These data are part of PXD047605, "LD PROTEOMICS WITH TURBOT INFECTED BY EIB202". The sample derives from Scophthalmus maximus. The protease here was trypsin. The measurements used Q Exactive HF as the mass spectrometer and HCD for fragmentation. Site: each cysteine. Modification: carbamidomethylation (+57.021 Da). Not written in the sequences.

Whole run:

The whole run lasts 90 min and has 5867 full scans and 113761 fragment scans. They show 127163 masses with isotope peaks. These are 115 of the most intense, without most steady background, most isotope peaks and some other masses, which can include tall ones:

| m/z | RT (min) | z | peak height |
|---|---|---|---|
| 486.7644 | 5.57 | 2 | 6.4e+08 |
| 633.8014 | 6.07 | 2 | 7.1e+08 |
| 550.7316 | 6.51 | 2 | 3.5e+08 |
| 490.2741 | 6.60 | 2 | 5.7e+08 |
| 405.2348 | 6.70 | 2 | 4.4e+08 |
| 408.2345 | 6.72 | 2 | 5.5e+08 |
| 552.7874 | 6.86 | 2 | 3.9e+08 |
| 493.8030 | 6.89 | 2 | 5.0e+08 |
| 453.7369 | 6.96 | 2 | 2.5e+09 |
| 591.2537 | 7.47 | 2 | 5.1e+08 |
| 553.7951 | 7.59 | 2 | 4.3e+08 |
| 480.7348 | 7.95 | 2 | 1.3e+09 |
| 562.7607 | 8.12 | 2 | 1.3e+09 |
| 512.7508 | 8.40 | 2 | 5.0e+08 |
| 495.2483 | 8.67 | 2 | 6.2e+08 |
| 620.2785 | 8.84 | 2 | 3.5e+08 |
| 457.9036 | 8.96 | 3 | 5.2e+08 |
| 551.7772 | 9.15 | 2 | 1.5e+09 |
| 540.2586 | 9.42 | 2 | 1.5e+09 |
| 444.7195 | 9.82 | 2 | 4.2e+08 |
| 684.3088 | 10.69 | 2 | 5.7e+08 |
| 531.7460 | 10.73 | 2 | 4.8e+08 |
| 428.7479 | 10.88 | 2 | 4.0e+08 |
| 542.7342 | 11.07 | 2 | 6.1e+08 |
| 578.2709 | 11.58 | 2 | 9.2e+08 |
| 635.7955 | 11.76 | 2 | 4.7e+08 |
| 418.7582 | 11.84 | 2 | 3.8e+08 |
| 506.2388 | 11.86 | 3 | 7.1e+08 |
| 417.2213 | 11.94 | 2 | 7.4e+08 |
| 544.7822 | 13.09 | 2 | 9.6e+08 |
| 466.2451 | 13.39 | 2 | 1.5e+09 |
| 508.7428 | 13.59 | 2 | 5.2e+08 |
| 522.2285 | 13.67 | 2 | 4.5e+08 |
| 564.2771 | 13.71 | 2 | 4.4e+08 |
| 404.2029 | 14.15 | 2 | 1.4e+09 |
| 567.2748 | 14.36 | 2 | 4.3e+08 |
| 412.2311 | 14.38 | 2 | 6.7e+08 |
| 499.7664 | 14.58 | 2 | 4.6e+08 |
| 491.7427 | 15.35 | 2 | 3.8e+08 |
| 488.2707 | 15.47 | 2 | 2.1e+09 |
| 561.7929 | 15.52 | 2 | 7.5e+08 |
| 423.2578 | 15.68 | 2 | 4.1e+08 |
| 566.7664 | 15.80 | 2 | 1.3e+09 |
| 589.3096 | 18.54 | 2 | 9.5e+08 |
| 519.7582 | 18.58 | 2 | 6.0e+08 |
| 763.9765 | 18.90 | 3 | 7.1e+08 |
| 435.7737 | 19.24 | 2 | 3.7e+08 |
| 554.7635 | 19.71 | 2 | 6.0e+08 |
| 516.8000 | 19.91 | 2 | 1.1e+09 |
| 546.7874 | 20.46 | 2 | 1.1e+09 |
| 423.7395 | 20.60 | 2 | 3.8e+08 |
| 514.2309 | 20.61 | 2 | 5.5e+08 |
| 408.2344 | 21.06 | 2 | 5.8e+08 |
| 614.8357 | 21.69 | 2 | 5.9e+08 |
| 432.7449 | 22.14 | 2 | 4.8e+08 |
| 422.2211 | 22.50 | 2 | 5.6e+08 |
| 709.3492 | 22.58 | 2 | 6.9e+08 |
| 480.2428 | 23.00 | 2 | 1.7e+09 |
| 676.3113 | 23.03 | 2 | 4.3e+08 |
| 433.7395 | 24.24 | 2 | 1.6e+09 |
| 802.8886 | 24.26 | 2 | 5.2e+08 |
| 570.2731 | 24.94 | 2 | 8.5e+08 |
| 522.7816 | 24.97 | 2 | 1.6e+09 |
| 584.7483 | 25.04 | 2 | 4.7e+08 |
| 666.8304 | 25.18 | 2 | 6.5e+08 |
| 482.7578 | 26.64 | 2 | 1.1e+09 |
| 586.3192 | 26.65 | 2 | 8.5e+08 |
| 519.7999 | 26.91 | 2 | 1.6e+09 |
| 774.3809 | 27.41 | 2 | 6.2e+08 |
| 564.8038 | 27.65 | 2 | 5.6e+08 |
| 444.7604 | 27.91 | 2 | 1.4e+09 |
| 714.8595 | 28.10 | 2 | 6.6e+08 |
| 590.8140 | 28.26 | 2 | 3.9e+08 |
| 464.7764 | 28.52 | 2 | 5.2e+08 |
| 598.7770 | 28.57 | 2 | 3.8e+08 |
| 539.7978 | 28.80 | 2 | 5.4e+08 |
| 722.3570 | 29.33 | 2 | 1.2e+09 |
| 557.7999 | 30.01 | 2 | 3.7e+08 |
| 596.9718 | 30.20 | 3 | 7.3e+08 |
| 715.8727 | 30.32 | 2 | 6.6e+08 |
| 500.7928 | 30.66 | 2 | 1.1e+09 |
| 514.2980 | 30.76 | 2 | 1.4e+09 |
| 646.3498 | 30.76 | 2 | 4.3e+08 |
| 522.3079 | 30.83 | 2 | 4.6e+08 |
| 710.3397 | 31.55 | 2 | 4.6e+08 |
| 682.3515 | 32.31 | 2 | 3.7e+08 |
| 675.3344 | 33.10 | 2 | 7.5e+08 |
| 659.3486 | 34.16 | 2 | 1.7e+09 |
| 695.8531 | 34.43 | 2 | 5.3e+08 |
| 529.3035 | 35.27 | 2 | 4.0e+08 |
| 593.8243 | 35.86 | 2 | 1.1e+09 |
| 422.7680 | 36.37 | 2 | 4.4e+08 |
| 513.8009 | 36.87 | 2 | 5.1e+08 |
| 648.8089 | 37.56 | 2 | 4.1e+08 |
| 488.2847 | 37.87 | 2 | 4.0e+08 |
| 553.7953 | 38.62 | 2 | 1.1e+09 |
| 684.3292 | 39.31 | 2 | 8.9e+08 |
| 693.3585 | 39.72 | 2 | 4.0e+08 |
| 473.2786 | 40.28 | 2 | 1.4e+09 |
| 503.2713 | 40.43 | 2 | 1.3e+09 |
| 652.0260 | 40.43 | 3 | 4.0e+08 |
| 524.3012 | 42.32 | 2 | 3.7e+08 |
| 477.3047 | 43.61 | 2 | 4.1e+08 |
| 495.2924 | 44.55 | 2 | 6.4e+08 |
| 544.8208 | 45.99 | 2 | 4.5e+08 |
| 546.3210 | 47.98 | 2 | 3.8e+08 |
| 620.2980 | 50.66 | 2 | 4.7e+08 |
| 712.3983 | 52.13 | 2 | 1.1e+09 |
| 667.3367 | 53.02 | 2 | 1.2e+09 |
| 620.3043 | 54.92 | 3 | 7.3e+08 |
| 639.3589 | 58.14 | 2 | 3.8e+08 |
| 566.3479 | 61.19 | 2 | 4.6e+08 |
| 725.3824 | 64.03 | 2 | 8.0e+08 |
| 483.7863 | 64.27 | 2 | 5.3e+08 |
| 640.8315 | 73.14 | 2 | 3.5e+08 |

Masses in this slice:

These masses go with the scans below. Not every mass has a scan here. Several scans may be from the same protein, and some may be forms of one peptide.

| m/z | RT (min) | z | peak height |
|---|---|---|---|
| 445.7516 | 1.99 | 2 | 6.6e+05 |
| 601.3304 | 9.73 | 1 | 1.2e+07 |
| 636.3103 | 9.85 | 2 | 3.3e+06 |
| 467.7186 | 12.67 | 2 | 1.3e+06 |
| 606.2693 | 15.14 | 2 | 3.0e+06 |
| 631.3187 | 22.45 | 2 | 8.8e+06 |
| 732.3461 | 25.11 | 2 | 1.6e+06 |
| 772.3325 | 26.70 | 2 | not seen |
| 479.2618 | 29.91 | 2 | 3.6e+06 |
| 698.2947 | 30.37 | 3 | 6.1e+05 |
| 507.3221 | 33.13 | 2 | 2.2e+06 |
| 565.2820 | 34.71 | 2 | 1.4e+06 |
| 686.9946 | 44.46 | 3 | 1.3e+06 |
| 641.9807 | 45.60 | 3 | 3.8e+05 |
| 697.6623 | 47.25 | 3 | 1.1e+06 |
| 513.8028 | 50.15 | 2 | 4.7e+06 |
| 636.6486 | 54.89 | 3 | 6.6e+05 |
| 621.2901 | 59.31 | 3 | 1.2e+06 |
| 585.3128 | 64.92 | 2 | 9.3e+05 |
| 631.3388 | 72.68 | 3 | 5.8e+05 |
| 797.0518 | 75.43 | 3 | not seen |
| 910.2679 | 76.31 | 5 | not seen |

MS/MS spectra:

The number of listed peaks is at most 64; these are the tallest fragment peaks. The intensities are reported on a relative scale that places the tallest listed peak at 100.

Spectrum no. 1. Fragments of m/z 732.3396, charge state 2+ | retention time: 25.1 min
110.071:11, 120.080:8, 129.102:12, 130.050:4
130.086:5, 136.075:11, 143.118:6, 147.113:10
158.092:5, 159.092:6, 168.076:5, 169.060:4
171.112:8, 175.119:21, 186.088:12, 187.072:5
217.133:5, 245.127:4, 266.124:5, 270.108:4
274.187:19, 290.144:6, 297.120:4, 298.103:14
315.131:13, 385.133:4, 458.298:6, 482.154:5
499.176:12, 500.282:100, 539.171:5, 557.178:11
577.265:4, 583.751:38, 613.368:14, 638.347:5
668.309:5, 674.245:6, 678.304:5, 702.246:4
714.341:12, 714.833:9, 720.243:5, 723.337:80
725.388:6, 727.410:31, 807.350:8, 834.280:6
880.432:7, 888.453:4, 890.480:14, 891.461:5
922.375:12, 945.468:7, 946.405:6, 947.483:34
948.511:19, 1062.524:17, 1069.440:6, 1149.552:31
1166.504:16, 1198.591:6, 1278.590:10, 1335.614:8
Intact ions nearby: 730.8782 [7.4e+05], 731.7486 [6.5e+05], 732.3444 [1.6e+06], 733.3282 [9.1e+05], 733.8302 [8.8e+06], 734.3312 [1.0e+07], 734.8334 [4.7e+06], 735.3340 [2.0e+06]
Candidate: QGESDGYNIPEVR
Reliability: 99%
Annotation: 500.282: y4+, 723.337: parent-H2O++, 947.483: y8+, 1149.552: y10+, 727.410: y6+, 175.119: y1+, 274.187: y2+, 1062.524: y9+, 298.103: b3-NH3+, 890.480: y7+, 613.368: y5+, 315.131: b3+, 186.088: b2+, 499.176: b5-H2O+, 557.178: b6-NH3+, 136.075: imm. Y, 1278.590: y11+, 1335.614: y12+, 946.405: b9-H2O+, 834.280: b8-NH3+, 720.243: b7-NH3+, 158.092: a2+, 168.076: b2-H2O+, 668.309: y12++, 187.072: GE internal, 169.060: b2-NH3+, 385.133: b4-NH3+, 297.120: b3-H2O+
Likely also present: LGEPFDETTADDR/2 at m/z 733.33, with 171.112: b2+, 290.144: y2+, 678.304: y6+, 807.350: y7+, 922.375: y8+, 1069.440: y9+

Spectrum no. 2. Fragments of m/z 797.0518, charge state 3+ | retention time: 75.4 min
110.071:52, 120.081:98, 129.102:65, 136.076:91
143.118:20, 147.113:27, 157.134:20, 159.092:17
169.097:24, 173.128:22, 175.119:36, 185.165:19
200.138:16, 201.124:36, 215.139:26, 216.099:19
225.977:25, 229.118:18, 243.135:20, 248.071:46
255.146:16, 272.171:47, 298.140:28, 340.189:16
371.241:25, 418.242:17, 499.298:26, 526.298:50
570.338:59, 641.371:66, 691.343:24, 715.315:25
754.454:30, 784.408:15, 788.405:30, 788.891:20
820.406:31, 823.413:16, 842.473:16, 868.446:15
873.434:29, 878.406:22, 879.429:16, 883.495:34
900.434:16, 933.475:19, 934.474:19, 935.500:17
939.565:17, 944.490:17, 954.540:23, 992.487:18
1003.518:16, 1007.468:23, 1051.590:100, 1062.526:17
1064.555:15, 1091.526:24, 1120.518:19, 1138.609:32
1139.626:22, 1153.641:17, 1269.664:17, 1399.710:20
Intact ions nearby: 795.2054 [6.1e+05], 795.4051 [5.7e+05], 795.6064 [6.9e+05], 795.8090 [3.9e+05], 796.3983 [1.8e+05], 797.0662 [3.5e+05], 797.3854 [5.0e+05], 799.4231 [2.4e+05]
Candidate: SCPELGAYLEMSPAELAAQVPR
Reliability: 90%
Annotation: 1051.590: y10+, 136.076: imm. Y, 641.371: y6+, 570.338: y5+, 526.298: y10++, 272.171: y2+, 248.071: b2+, 175.119: y1+, 883.495: y8+, 1138.609: y11+, 754.454: y7+, 873.434: y16++, 298.140: PAE internal, 499.298: y4+, 215.139: EL-CO internal, 715.315: b7+, 371.241: y3+, 169.097: PA internal, 691.343: y13-NH3++, 954.540: y9+, 243.135: EL internal, 1120.518: b10+, 1062.526: y20-H2O++, 1269.664: y12+, 255.146: y2-NH3+, 340.189: PEL internal

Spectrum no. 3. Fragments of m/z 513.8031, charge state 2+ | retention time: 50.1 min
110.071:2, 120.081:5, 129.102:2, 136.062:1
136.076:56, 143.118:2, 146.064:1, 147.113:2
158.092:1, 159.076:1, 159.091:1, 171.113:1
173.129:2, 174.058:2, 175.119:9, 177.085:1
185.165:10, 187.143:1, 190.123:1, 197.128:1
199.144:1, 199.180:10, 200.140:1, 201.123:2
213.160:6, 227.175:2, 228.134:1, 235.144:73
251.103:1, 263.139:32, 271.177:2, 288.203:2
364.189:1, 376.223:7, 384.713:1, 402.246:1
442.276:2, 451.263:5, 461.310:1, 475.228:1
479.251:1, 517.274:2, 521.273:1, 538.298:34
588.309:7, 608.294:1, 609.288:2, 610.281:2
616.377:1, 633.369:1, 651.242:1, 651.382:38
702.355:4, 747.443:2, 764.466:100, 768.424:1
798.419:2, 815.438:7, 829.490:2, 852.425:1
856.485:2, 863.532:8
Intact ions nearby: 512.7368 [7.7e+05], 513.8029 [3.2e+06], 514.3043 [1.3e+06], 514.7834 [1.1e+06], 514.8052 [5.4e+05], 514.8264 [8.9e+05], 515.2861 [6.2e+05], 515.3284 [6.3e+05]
Candidate: YVLISYLR
Reliability: 99%
Annotation: 764.466: y6+, 235.144: a2+, 136.076: imm. Y, 651.382: y5+, 538.298: y4+, 263.139: b2+, 199.180: LI-CO internal, 185.165: VL-CO internal, 175.119: y1+, 863.532: y7+, 376.223: b3+, 213.160: VL internal, 451.263: y3+, 227.175: LI internal, 271.177: y2-NH3+, 173.129: IS-CO internal, 201.123: IS internal, 288.203: y2+, 747.443: y6-NH3+, 521.273: y4-NH3+, 251.103: SY internal, 364.189: ISY internal, 158.092: y1-NH3+, 633.369: y5-H2O+

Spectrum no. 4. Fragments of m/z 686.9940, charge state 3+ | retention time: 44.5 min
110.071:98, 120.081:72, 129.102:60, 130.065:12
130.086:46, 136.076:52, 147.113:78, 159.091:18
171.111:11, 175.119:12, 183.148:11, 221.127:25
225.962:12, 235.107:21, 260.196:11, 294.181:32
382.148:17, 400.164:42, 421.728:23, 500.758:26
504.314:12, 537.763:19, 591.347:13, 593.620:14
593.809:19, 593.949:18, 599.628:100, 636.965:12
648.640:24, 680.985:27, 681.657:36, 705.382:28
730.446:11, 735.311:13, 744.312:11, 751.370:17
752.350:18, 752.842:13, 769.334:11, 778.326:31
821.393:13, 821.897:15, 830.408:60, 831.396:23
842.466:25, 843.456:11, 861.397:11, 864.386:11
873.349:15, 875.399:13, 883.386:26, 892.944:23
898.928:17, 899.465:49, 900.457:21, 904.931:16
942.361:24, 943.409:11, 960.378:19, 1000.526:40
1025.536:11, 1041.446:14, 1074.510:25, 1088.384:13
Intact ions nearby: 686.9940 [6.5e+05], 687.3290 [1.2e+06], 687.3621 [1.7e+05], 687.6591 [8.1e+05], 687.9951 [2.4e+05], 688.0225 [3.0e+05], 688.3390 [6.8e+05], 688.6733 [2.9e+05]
Candidate: DFHGTWESVTGHNSPLFK
Reliability: 99%
Annotation: 599.628: y16+++, 110.071: imm. H, 147.113: y1+, 120.081: imm. F, 129.102: y1-H2O+, 830.408: y15++, 899.465: y8+, 130.086: y1-NH3+, 400.164: b3+, 1000.526: y9+, 294.181: y2+, 778.326: b14++, 705.382: y6+, 680.985: parent-H2O+++, 500.758: y9++, 883.386: b16++, 842.466: y7+, 942.361: b8-H2O+, 421.728: y7++, 235.107: a2+, 593.809: y11++, 960.378: b8+, 159.091: imm. W, 898.928: y16++, 751.370: y13++, 382.148: b3-H2O+, 821.897: y15-NH3++, 873.349: b7+, 1041.446: b9-H2O+, 591.347: y5+, 821.393: y15-H2O++, 504.314: y4+, 769.334: b14-H2O++, 744.312: b6+

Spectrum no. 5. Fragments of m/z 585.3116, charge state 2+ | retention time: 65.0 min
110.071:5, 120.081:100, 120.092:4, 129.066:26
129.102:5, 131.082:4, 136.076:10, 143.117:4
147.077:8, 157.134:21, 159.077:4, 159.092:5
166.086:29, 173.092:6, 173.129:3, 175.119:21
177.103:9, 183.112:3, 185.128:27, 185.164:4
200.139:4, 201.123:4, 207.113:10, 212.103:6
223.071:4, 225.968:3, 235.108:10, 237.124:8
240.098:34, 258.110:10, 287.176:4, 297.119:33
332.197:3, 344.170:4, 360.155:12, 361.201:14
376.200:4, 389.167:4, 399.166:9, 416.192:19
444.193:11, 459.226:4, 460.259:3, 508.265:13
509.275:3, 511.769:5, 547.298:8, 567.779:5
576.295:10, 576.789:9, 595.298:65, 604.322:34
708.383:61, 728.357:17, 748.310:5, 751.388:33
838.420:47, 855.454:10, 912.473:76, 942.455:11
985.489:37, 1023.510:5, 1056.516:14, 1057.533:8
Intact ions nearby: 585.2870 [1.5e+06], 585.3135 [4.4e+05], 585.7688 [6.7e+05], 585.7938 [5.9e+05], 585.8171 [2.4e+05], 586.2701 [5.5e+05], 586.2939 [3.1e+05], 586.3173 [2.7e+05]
Candidate: LAFSFGSVWR
Reliability: 99%
Annotation: 120.081: imm. F, 838.420: y7+, 985.489: y8+, 604.322: y5+, 751.388: y6+, 185.128: b2+, 175.119: y1+, 157.134: a2+, 361.201: y2+, 1056.516: y9+, 547.298: y4+, 159.092: imm. W, 344.170: y2-NH3+, 376.200: y6++, 332.197: b3+
Likely also present: EQGFLSFWR/2 at m/z 585.29, with 258.110: b2+, 508.265: y3+, 595.298: y4+, 708.383: y5+, 855.454: y6+, 912.473: y7+

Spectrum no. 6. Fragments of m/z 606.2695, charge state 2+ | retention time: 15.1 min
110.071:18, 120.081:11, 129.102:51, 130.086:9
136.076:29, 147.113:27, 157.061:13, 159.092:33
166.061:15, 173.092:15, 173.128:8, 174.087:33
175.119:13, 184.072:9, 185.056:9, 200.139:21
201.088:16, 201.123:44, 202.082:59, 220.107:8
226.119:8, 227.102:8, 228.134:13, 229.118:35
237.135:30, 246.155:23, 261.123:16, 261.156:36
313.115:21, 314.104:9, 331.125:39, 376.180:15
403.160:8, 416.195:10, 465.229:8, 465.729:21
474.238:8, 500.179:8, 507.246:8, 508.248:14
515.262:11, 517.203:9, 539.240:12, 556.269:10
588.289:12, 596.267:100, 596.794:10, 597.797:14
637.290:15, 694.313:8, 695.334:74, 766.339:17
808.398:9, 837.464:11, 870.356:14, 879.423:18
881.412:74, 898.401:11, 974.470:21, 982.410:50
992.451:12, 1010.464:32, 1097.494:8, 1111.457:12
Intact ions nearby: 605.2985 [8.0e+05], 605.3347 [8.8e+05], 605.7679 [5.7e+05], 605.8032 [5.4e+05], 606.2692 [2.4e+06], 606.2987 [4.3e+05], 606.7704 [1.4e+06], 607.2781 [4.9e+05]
Candidate: NSEWVGYDNK
Reliability: 99%
Annotation: 596.267: y5+, 695.334: y6+, 881.412: y7+, 202.082: b2+, 129.102: y1-H2O+, 331.125: b3+, 261.156: y2+, 174.087: a2+, 159.092: imm. W, 1010.464: y8+, 136.076: imm. Y, 147.113: y1+, 313.115: b3-H2O+, 376.180: y3+, 992.451: y8-H2O+, 539.240: y4+, 185.056: b2-NH3+, 517.203: b4+, 130.086: y1-NH3+, 184.072: b2-H2O+, 403.160: SEW internal, 500.179: b4-NH3+, 1097.494: y9+

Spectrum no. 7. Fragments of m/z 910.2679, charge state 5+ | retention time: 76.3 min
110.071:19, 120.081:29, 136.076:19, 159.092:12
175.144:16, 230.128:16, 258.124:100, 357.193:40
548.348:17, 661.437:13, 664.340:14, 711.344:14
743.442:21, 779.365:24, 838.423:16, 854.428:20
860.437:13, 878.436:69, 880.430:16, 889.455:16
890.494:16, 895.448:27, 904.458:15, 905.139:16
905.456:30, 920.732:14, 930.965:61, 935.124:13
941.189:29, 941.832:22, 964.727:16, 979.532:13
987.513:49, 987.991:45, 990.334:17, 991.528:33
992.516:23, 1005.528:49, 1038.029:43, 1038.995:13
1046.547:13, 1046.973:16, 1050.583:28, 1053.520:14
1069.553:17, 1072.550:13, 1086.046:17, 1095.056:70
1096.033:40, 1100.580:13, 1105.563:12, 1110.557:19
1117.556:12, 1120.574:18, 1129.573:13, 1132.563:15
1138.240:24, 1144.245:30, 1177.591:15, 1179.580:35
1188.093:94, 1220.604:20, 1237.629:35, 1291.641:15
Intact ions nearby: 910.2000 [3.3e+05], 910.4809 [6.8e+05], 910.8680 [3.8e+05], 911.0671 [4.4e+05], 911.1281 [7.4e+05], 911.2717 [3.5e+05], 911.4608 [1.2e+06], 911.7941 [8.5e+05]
Candidate: no reliable match

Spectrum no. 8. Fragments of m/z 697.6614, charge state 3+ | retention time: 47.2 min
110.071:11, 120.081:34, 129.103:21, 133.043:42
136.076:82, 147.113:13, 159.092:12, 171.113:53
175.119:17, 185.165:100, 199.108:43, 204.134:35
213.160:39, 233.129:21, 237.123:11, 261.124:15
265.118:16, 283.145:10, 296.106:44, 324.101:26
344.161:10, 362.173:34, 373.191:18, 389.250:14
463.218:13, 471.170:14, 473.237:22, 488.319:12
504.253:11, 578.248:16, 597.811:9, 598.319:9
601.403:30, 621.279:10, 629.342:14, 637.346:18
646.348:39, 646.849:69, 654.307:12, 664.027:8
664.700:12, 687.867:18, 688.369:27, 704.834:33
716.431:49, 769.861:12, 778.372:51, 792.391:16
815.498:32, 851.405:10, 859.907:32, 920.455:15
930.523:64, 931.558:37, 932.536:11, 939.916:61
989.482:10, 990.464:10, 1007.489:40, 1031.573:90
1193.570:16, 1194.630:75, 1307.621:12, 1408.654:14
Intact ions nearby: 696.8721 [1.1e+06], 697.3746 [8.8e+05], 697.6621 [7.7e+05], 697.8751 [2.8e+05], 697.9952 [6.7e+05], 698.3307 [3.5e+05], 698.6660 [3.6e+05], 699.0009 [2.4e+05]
Candidate: LVCYFTNWSQYRPGN[Deamidated]GK
Reliability: 90%
Annotation: 185.165: a2+, 136.076: imm. Y, 939.916: y15++, 778.372: y13++, 296.106: CY-CO internal, 133.043: imm. C(cam), 1007.489: y9+, 213.160: b2+, 204.134: y2+, 120.081: imm. F, 704.834: y12++, 859.907: y14++, 324.101: CY internal, 473.237: y5+, 129.103: y1-H2O+, 373.191: b3+, 1193.570: y10+, 792.391: y7+, 920.455: y8+, 629.342: y6+, 471.170: CYF internal, 1408.654: y12+, 147.113: y1+, 1307.621: y11+, 654.307: y11++, 769.861: y13-NH3++, 159.092: imm. W, 504.253: y9++, 237.123: y5++, 990.464: y9-NH3+, 989.482: y9-H2O+

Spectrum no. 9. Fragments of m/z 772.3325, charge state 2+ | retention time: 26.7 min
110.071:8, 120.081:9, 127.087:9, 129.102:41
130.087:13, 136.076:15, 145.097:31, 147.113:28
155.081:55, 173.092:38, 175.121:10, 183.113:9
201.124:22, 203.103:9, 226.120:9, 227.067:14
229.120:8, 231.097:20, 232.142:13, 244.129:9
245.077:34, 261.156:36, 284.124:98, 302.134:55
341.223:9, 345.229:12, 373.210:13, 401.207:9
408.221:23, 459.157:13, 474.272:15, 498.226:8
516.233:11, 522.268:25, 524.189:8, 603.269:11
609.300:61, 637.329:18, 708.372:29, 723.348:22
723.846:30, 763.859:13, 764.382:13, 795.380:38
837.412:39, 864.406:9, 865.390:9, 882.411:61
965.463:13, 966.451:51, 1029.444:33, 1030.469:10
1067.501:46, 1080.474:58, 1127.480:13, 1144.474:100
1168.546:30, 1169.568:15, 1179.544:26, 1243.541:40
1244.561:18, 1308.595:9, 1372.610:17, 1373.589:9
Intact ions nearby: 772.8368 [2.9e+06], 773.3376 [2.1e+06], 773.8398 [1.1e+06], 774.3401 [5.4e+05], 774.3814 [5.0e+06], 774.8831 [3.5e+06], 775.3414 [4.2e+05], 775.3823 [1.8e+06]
Candidate: EDMTTEEAYELGR
Reliability: 99%
Annotation: 966.451: y8+, 1067.501: y9+, 837.412: y7+, 245.077: b2+, 1168.546: y10+, 708.372: y6+, 637.329: y5+, 136.076: imm. Y, 474.272: y4+, 227.067: b2-H2O+, 459.157: b4-H2O+, 232.142: y2+, 345.229: y3+, 175.121: y1+
Likely also present: ATEVDM[Oxidation]SWSNFNK/2 at m/z 772.84, with 147.113: y1+, 173.092: b2+, 261.156: y2+, 302.134: b3+, 516.233: b5+, 522.268: y4+, 609.300: y5+, 795.380: y6+, 882.411: y7+, 1029.444: y8+, 1144.474: y9+, 1243.541: y10+

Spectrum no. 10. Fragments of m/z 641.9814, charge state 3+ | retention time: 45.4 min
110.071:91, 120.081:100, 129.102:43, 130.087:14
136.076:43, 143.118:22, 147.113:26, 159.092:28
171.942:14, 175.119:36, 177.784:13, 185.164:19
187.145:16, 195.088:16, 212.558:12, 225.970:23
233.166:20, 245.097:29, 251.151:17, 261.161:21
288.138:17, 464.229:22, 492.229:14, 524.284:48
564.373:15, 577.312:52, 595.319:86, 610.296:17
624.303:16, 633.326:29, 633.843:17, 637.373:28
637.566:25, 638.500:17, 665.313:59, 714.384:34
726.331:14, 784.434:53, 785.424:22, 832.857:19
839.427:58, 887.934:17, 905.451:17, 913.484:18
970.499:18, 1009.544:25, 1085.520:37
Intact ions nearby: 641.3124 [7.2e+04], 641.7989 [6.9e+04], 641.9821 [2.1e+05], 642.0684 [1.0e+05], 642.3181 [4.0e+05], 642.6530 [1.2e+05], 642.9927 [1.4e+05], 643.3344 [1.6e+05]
Candidate: IHGSSIPM[Oxidation]DGEFLTFTR
Reliability: 99%
Annotation: 120.081: imm. F, 110.071: imm. H, 595.319: b6+, 665.313: y11++, 784.434: y6+, 577.312: b6-H2O+, 524.284: y4+, 1085.520: y9+, 175.119: y1+, 245.097: PM[Oxidation] internal, 637.373: y5+, 464.229: b5-H2O+, 261.161: FL internal, 233.166: FL-CO internal, 913.484: y7+, 970.499: y8+, 251.151: b2+, 195.088: HG internal

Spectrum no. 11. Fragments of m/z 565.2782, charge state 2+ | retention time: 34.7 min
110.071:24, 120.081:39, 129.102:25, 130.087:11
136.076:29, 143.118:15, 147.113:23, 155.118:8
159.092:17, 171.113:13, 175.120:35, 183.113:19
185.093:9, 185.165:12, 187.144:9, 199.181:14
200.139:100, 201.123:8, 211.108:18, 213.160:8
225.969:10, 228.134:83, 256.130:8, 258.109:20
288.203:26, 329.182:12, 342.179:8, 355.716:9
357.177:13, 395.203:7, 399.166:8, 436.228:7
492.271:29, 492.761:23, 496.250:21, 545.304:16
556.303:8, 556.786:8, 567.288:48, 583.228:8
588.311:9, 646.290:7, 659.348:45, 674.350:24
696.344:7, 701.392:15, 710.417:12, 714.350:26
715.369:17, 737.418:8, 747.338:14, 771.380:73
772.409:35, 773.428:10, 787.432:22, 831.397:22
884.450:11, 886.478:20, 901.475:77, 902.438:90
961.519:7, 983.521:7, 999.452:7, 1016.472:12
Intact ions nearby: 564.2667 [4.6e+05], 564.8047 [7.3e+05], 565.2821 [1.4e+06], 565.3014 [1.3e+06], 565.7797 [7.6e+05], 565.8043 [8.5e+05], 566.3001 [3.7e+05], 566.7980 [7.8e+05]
Candidate: LNMGFATYGR
Reliability: 99%
Annotation: 200.139: a2+, 228.134: b2+, 771.380: y7+, 567.288: y5+, 120.081: imm. F, 175.120: y1+, 136.076: imm. Y, 714.350: y6+, 496.250: y4+, 211.108: b2-NH3+, 1016.472: y9+, 399.166: b4-NH3+, 696.344: y6-H2O+, 395.203: y3+

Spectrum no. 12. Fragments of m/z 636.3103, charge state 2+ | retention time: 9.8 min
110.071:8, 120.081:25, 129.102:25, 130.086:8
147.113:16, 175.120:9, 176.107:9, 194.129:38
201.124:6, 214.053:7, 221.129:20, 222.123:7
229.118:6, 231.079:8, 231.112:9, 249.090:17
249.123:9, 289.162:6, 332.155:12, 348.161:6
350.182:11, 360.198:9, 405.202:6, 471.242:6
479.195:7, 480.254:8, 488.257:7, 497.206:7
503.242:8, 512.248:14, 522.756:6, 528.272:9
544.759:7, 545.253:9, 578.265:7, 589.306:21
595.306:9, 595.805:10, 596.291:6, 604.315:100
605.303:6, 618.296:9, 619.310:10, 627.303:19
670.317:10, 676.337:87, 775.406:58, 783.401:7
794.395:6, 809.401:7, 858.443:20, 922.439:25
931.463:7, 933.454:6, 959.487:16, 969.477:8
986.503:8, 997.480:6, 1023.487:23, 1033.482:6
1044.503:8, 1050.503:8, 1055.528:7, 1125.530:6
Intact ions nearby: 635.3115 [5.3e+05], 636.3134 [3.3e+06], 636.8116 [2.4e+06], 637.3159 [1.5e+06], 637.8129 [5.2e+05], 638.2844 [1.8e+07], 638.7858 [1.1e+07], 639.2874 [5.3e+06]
Candidate: FTTM[Oxidation]VSTQANR
Reliability: 90%
Annotation: 676.337: y6+, 775.406: y7+, 922.439: y8+, 120.081: imm. F, 1023.487: y9+, 589.306: y5+, 221.129: a2+, 858.443: y8-CH4SO+, 627.303: parent-H2O++, 249.090: TM[Oxidation] internal, 959.487: y9-CH4SO+, 512.248: y9++, 619.310: b6-CH4SO+, 231.112: b2-H2O+, 249.123: b2+, 360.198: y3+, 175.120: y1+, 503.242: y9-H2O++, 231.079: TM[Oxidation]-H2O internal, 479.195: b4-H2O+, 488.257: y4+, 578.265: b5-H2O+, 497.206: b4+, 348.161: TM[Oxidation]V internal, 289.162: y2+

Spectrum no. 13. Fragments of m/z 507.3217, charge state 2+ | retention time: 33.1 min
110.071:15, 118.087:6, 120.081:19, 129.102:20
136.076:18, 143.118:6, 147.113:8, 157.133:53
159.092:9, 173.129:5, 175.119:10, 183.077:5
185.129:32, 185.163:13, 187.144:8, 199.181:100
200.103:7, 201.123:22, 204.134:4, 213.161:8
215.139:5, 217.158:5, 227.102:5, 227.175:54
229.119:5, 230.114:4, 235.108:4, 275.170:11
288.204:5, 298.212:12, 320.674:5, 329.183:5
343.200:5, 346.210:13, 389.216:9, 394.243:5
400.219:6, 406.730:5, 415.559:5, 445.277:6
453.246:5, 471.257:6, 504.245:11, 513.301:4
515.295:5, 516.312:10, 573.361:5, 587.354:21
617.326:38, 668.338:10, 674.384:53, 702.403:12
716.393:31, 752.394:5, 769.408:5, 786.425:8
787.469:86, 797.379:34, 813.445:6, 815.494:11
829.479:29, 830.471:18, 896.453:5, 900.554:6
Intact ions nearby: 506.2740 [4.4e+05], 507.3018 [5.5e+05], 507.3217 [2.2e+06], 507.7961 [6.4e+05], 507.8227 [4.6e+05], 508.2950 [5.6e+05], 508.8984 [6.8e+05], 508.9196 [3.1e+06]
Candidate: LIISAAVAAGK
Reliability: 99%
Annotation: 199.181: a2+, 787.469: y9+, 227.175: b2+, 674.384: y8+, 587.354: y7+, 129.102: y1-H2O+, 346.210: y4+, 275.170: y3+, 516.312: y6+, 147.113: y1+, 200.103: AAG internal, 900.554: y10+, 445.277: y5+, 329.183: y4-NH3+, 343.200: ISAA internal, 230.114: SAA internal, 204.134: y2+

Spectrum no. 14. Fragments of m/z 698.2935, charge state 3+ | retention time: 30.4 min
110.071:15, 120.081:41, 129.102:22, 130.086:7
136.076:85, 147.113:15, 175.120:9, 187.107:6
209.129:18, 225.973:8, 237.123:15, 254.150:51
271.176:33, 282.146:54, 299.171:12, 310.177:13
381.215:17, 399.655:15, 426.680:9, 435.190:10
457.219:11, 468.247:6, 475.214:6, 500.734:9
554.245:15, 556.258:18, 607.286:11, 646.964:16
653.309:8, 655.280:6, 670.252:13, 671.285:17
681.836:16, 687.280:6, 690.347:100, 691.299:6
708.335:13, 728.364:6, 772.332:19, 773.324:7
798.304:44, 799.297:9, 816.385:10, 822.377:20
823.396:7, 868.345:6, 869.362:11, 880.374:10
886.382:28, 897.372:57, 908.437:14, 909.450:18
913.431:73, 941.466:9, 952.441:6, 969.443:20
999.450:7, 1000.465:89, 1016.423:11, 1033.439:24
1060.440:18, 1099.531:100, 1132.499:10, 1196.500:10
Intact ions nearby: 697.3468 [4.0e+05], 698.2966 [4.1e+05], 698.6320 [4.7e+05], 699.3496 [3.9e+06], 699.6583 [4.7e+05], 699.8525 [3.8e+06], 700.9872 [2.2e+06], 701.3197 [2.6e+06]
Candidate: GSHDTGDQVYFNTDFSM[Oxidation]R
Reliability: 99%
Annotation: 136.076: imm. Y, 897.372: b9+, 798.304: b8+, 120.081: imm. F, 886.382: y7+, 1033.439: y8+, 822.377: y7-CH4SO+, 969.443: y8-CH4SO+, 772.332: y6+, 1060.440: b10+, 556.258: y4+, 671.285: y5+, 110.071: imm. H, 399.655: b8++, 670.252: b7+, 708.335: y6-CH4SO+, 1016.423: y8-NH3+, 607.286: y5-CH4SO+, 1196.500: y9+, 175.120: y1+

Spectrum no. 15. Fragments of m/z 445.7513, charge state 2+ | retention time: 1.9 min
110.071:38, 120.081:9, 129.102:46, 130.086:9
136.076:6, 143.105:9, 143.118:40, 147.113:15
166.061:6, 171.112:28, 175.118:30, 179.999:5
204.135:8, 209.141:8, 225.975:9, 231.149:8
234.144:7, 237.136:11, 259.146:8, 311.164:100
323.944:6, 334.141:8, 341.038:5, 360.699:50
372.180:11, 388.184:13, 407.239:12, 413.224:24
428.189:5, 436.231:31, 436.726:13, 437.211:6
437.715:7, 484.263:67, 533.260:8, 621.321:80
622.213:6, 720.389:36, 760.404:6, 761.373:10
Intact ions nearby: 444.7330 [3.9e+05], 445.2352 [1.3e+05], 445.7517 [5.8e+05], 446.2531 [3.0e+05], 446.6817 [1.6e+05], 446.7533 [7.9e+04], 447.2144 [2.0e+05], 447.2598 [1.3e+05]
Candidate: GIVHATHR
Reliability: 99%
Annotation: 311.164: y5++, 621.321: y5+, 484.263: y4+, 360.699: y6++, 143.118: a2+, 110.071: imm. H, 720.389: y6+, 175.118: y1+, 171.112: b2+, 413.224: y3+, 407.239: b4+, 237.136: VH internal, 209.141: VH-CO internal

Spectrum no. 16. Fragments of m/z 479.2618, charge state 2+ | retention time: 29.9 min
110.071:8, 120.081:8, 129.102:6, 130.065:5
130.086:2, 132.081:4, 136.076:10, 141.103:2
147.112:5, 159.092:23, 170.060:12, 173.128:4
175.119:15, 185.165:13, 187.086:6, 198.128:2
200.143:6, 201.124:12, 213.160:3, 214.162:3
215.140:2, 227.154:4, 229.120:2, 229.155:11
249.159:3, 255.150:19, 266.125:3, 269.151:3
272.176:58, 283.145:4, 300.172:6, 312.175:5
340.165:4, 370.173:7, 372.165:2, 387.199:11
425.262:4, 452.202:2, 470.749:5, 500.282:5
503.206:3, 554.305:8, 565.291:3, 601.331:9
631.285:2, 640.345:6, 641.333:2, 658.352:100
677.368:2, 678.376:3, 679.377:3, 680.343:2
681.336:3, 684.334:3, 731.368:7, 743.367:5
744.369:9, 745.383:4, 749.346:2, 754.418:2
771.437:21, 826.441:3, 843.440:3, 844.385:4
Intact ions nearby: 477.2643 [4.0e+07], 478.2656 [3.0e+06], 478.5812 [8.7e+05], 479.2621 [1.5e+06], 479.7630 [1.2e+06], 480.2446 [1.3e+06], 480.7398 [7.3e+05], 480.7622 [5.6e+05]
Candidate: WIGTLPDR
Reliability: 98%
Annotation: 658.352: y6+, 272.176: a2+, 159.092: imm. W, 771.437: y7+, 175.119: y1+, 387.199: y3+, 601.331: y5+, 370.173: y3-NH3+, 300.172: b2+, 640.345: y6-H2O+, 500.282: y4+, 470.749: parent-NH3++, 754.418: y7-NH3+, 215.140: TL internal

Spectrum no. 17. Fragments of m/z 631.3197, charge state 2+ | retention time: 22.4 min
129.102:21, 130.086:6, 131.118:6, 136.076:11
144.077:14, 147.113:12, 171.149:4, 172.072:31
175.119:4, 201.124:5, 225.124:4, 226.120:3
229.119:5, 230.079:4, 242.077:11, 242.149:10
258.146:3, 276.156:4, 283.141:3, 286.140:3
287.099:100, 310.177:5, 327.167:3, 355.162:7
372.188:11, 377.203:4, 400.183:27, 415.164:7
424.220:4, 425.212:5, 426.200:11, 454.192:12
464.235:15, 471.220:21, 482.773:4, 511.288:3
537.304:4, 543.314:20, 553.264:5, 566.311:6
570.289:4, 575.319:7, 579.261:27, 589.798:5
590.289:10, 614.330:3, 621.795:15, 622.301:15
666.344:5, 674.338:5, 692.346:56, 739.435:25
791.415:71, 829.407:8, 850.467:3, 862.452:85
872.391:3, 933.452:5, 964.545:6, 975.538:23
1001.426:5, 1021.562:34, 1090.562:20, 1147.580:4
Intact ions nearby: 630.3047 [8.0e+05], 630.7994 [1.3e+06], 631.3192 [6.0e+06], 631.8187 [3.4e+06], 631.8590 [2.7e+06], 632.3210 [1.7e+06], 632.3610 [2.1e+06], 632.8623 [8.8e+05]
Candidate: no reliable match

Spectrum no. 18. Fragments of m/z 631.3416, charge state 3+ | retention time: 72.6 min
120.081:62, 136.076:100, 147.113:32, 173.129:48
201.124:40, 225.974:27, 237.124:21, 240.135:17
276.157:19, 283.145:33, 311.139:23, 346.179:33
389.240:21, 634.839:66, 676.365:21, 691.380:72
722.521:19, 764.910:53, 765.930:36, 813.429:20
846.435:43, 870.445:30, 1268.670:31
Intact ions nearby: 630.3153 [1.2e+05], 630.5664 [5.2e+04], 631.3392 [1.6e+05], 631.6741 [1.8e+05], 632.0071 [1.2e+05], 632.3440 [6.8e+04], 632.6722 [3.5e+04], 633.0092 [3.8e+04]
Candidate: VTYFLGDILGHGMVLEK
Reliability: 90%
Annotation: 136.076: imm. Y, 691.380: y13++, 634.839: y12++, 120.081: imm. F, 764.910: y14++, 173.129: a2+, 201.124: b2+, 346.179: b3-H2O+, 283.145: YF-CO internal, 147.113: y1+, 1268.670: y12+, 870.445: y8+, 311.139: YF internal, 676.365: y6+, 389.240: y3+, 813.429: y7+, 276.157: y2+

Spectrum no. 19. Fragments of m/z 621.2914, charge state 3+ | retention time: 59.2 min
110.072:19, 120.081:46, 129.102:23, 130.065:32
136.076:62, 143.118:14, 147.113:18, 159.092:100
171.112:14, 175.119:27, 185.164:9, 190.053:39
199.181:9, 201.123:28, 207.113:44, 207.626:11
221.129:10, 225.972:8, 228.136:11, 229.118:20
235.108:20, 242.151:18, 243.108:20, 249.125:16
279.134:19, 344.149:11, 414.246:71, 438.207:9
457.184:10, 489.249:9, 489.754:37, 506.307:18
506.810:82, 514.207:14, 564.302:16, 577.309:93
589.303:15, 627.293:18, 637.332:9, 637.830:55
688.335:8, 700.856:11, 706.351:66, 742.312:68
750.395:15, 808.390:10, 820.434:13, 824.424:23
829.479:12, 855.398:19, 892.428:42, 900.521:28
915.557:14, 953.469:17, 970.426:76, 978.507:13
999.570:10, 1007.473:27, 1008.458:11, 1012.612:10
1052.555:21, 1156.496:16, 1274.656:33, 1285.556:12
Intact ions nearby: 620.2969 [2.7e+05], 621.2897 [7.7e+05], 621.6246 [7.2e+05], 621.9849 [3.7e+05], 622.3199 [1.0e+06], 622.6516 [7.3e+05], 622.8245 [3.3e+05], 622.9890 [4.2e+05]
Candidate: HGFDGLDLDWEYPAAR
Reliability: 99%
Annotation: 159.092: imm. W, 577.309: y5+, 970.426: b9+, 414.246: y4+, 742.312: b7+, 706.351: y6+, 136.076: imm. Y, 120.081: imm. F, 892.428: y7+, 201.123: LD-CO internal, 1007.473: y8+, 175.119: y1+, 229.118: LD internal, 110.072: imm. H, 855.398: b8+, 627.293: b6+, 1156.496: b10+, 171.112: GL internal, 143.118: GL-CO internal, 514.207: b5+, 1285.556: b11+, 207.626: y4++, 457.184: b4+, 438.207: y7-NH3++, 688.335: y6-H2O+

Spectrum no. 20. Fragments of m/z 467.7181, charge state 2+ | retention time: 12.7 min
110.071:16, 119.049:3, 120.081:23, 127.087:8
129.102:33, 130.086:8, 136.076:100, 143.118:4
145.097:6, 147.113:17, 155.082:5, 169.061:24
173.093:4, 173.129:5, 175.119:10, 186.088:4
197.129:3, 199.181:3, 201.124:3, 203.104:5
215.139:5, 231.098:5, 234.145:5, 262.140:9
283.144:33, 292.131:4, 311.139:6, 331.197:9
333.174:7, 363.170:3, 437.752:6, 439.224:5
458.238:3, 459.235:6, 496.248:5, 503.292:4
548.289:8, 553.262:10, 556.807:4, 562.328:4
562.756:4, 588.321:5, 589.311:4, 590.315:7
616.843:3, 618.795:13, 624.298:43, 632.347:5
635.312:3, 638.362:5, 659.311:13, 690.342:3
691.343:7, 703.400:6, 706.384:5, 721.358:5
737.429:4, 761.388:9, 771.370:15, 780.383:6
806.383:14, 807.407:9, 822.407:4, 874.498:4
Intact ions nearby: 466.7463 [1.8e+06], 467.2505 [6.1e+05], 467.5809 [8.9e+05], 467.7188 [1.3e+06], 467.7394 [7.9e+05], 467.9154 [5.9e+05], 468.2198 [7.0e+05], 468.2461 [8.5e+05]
Candidate: YFAGYADK
Reliability: 99%
Annotation: 136.076: imm. Y, 624.298: y6+, 129.102: y1-H2O+, 283.144: a2+, 120.081: imm. F, 147.113: y1+, 771.370: y7+, 553.262: y5+, 262.140: y2+, 130.086: y1-NH3+, 333.174: y3+, 311.139: b2+, 292.131: AGY internal

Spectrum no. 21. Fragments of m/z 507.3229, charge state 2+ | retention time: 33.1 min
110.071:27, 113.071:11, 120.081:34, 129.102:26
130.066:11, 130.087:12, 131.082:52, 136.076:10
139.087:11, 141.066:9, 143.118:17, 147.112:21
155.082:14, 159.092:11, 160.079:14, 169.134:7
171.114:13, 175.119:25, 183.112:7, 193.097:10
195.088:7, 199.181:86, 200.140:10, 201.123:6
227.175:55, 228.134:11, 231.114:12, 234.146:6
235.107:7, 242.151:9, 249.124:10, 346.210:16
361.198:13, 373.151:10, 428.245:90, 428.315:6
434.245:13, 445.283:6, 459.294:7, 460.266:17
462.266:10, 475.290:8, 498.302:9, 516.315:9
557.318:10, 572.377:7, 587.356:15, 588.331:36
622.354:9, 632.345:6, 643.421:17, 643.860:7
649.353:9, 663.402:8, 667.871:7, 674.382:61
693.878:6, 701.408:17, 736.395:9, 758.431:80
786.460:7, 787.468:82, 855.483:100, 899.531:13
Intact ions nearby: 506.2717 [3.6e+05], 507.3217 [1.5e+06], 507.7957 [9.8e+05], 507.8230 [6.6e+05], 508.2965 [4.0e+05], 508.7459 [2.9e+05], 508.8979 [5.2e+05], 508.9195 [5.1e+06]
The same precursor as scan 13 and at about the same time. Shared peaks include scan 13's b2+, y1+, y4+, y5+, y6+, y7+, y8+ and y9+.
Candidate: LIISAAVAAGK
Reliability: 99%
Annotation: 428.245: y5-NH3+, 199.181: a2+, 787.468: y9+, 674.382: y8+, 227.175: b2+, 129.102: y1-H2O+, 147.112: y1+, 346.210: y4+, 587.356: y7+, 130.087: y1-NH3+, 516.315: y6+, 445.283: y5+
Likely also present: LGAQALLGAAK/2 at m/z 506.81, with 171.114: b2+, 242.151: b3+, 459.294: y5+, 572.377: y6+, 899.531: y10+

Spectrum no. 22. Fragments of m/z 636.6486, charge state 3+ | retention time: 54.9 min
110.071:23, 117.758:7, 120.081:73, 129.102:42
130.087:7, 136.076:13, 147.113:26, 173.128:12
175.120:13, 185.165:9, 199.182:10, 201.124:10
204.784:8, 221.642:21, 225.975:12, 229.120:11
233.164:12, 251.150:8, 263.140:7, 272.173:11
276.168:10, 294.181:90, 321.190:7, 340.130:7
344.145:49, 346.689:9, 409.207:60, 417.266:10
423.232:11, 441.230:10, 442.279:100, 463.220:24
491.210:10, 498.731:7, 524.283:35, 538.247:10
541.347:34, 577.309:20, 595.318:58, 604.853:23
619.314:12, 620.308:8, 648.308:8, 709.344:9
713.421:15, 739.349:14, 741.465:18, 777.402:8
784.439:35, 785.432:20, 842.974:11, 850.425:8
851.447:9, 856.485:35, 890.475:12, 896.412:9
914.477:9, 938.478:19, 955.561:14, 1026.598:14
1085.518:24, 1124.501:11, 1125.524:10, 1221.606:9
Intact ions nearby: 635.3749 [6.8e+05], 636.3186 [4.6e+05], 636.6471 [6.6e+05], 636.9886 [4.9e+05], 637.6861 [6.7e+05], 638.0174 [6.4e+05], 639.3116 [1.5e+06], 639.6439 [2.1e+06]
Against scan 10, the neutral mass is about 16.00 Da lighter. The peaks in common include that scan's b2+, b6+, y1+, y4+, y6+ and y9+.
Candidate: IHGSSIPMDGEFLTFTR
Reliability: 99%
Annotation: 120.081: imm. F, 595.318: b6+, 524.283: y4+, 784.439: y6+, 1085.518: y9+, 110.071: imm. H, 577.309: b6-H2O+, 175.120: y1+, 1124.501: b11+, 423.232: y3+, 276.168: y2+, 346.689: b7++, 251.150: b2+, 648.308: y11-H2O++

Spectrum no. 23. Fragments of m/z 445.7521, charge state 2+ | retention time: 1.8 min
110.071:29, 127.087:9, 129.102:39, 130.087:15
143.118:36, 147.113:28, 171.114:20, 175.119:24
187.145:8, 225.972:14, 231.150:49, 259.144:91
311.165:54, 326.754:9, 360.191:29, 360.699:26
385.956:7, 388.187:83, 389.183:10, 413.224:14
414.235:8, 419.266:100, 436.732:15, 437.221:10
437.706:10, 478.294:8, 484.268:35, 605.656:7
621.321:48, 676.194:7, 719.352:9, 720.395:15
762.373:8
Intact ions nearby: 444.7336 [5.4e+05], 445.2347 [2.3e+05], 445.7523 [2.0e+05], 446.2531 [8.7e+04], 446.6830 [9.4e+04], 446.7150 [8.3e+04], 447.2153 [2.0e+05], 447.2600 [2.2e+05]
The same precursor as scan 15 and at about the same time. Recurring here: scan 15's b2+, y1+, y3+, y4+, y5+, y5++, y6+ and y6++.
Candidate: GIVHATHR
Reliability: 99%
Annotation: 311.165: y5++, 621.321: y5+, 143.118: a2+, 484.268: y4+, 110.071: imm. H, 360.699: y6++, 175.119: y1+, 171.114: b2+, 720.395: y6+, 413.224: y3+

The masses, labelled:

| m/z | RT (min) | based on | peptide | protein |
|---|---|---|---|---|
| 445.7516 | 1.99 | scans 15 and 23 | GIVHATHR | Proteasome subunit beta type-8 (A0A6A4RV84) |
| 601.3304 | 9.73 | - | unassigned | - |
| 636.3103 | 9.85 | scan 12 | FTTM[Oxidation]VSTQANR | chitinase (A0A6A4RRP0) |
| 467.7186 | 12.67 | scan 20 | YFAGYADK | ALDH1A2 |
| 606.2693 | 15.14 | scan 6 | NSEWVGYDNK | chitinase (A0A6A4RRP0) |
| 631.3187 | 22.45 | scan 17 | unassigned | - |
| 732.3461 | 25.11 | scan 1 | QGESDGYNIPEVR | cyldl |
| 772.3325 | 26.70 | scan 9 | EDMTTEEAYELGR | Proteasome subunit beta type-8 (A0A6A4RV84) |
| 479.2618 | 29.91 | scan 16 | WIGTLPDR | cyldl |
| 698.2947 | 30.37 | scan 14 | GSHDTGDQVYFNTDFSM[Oxidation]R | chitinase (A0A6A4RRP0) |
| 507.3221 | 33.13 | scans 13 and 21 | LIISAAVAAGK | chitinase (A0A6A4RRP0) |
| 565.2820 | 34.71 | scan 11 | LNMGFATYGR | chitinase (A0A6A4RRP0) |
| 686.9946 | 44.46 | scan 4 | DFHGTWESVTGHNSPLFK | chitinase (A0A6A4RRP0) |
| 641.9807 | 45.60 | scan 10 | IHGSSIPM[Oxidation]DGEFLTFTR | ALDH1A2 |
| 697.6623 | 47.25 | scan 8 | LVCYFTNWSQYRPGN[Deamidated]GK | chitinase (A0A6A4RRP0) |
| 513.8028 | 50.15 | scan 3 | YVLISYLR | chitinase (A0A6A4RRP0) |
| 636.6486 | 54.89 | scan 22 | IHGSSIPMDGEFLTFTR | ALDH1A2 |
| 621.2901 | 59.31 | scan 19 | HGFDGLDLDWEYPAAR | chitinase (A0A6A4RRP0) |
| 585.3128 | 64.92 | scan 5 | LAFSFGSVWR | ALDH1A2 |
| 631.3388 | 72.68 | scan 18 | VTYFLGDILGHGMVLEK | cyldl |
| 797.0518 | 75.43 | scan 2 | SCPELGAYLEMSPAELAAQVPR | cyldl |
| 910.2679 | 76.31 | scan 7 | unassigned | - |

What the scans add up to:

- Scans 1, 2, 16 and 18: 4 peptides of Ubiquitin carboxyl-terminal hydrolase CYLD (cyldl, A0A8D3B112). These scans cover residues 207-223, 303-310 and 700-734 of its 761 residues.
- Scans 3, 4, 6, 8, 11, 12, 13, 14, 19 and 21: 9 peptides of chitinase (F2P81_025717, A0A6A4RRP0). These scans cover residues 14-30, 97-107, 121-136, 169-179, 204-239, 251-260, 319-328 and 366-373 of its 472 residues.
- Scans 5, 10, 20 and 22: 3 peptides of Aldehyde dehydrogenase 1 family, member A2 (ALDH1A2, A0A8D2ZDV1). These scans cover residues 196-205 and 259-283 of its 628 residues.
- Scans 9, 15 and 23: 2 peptides of Proteasome subunit beta type-8 (F2P81_023029, A0A6A4RV84). These scans cover residues 405-417 and 419-426 of its 464 residues.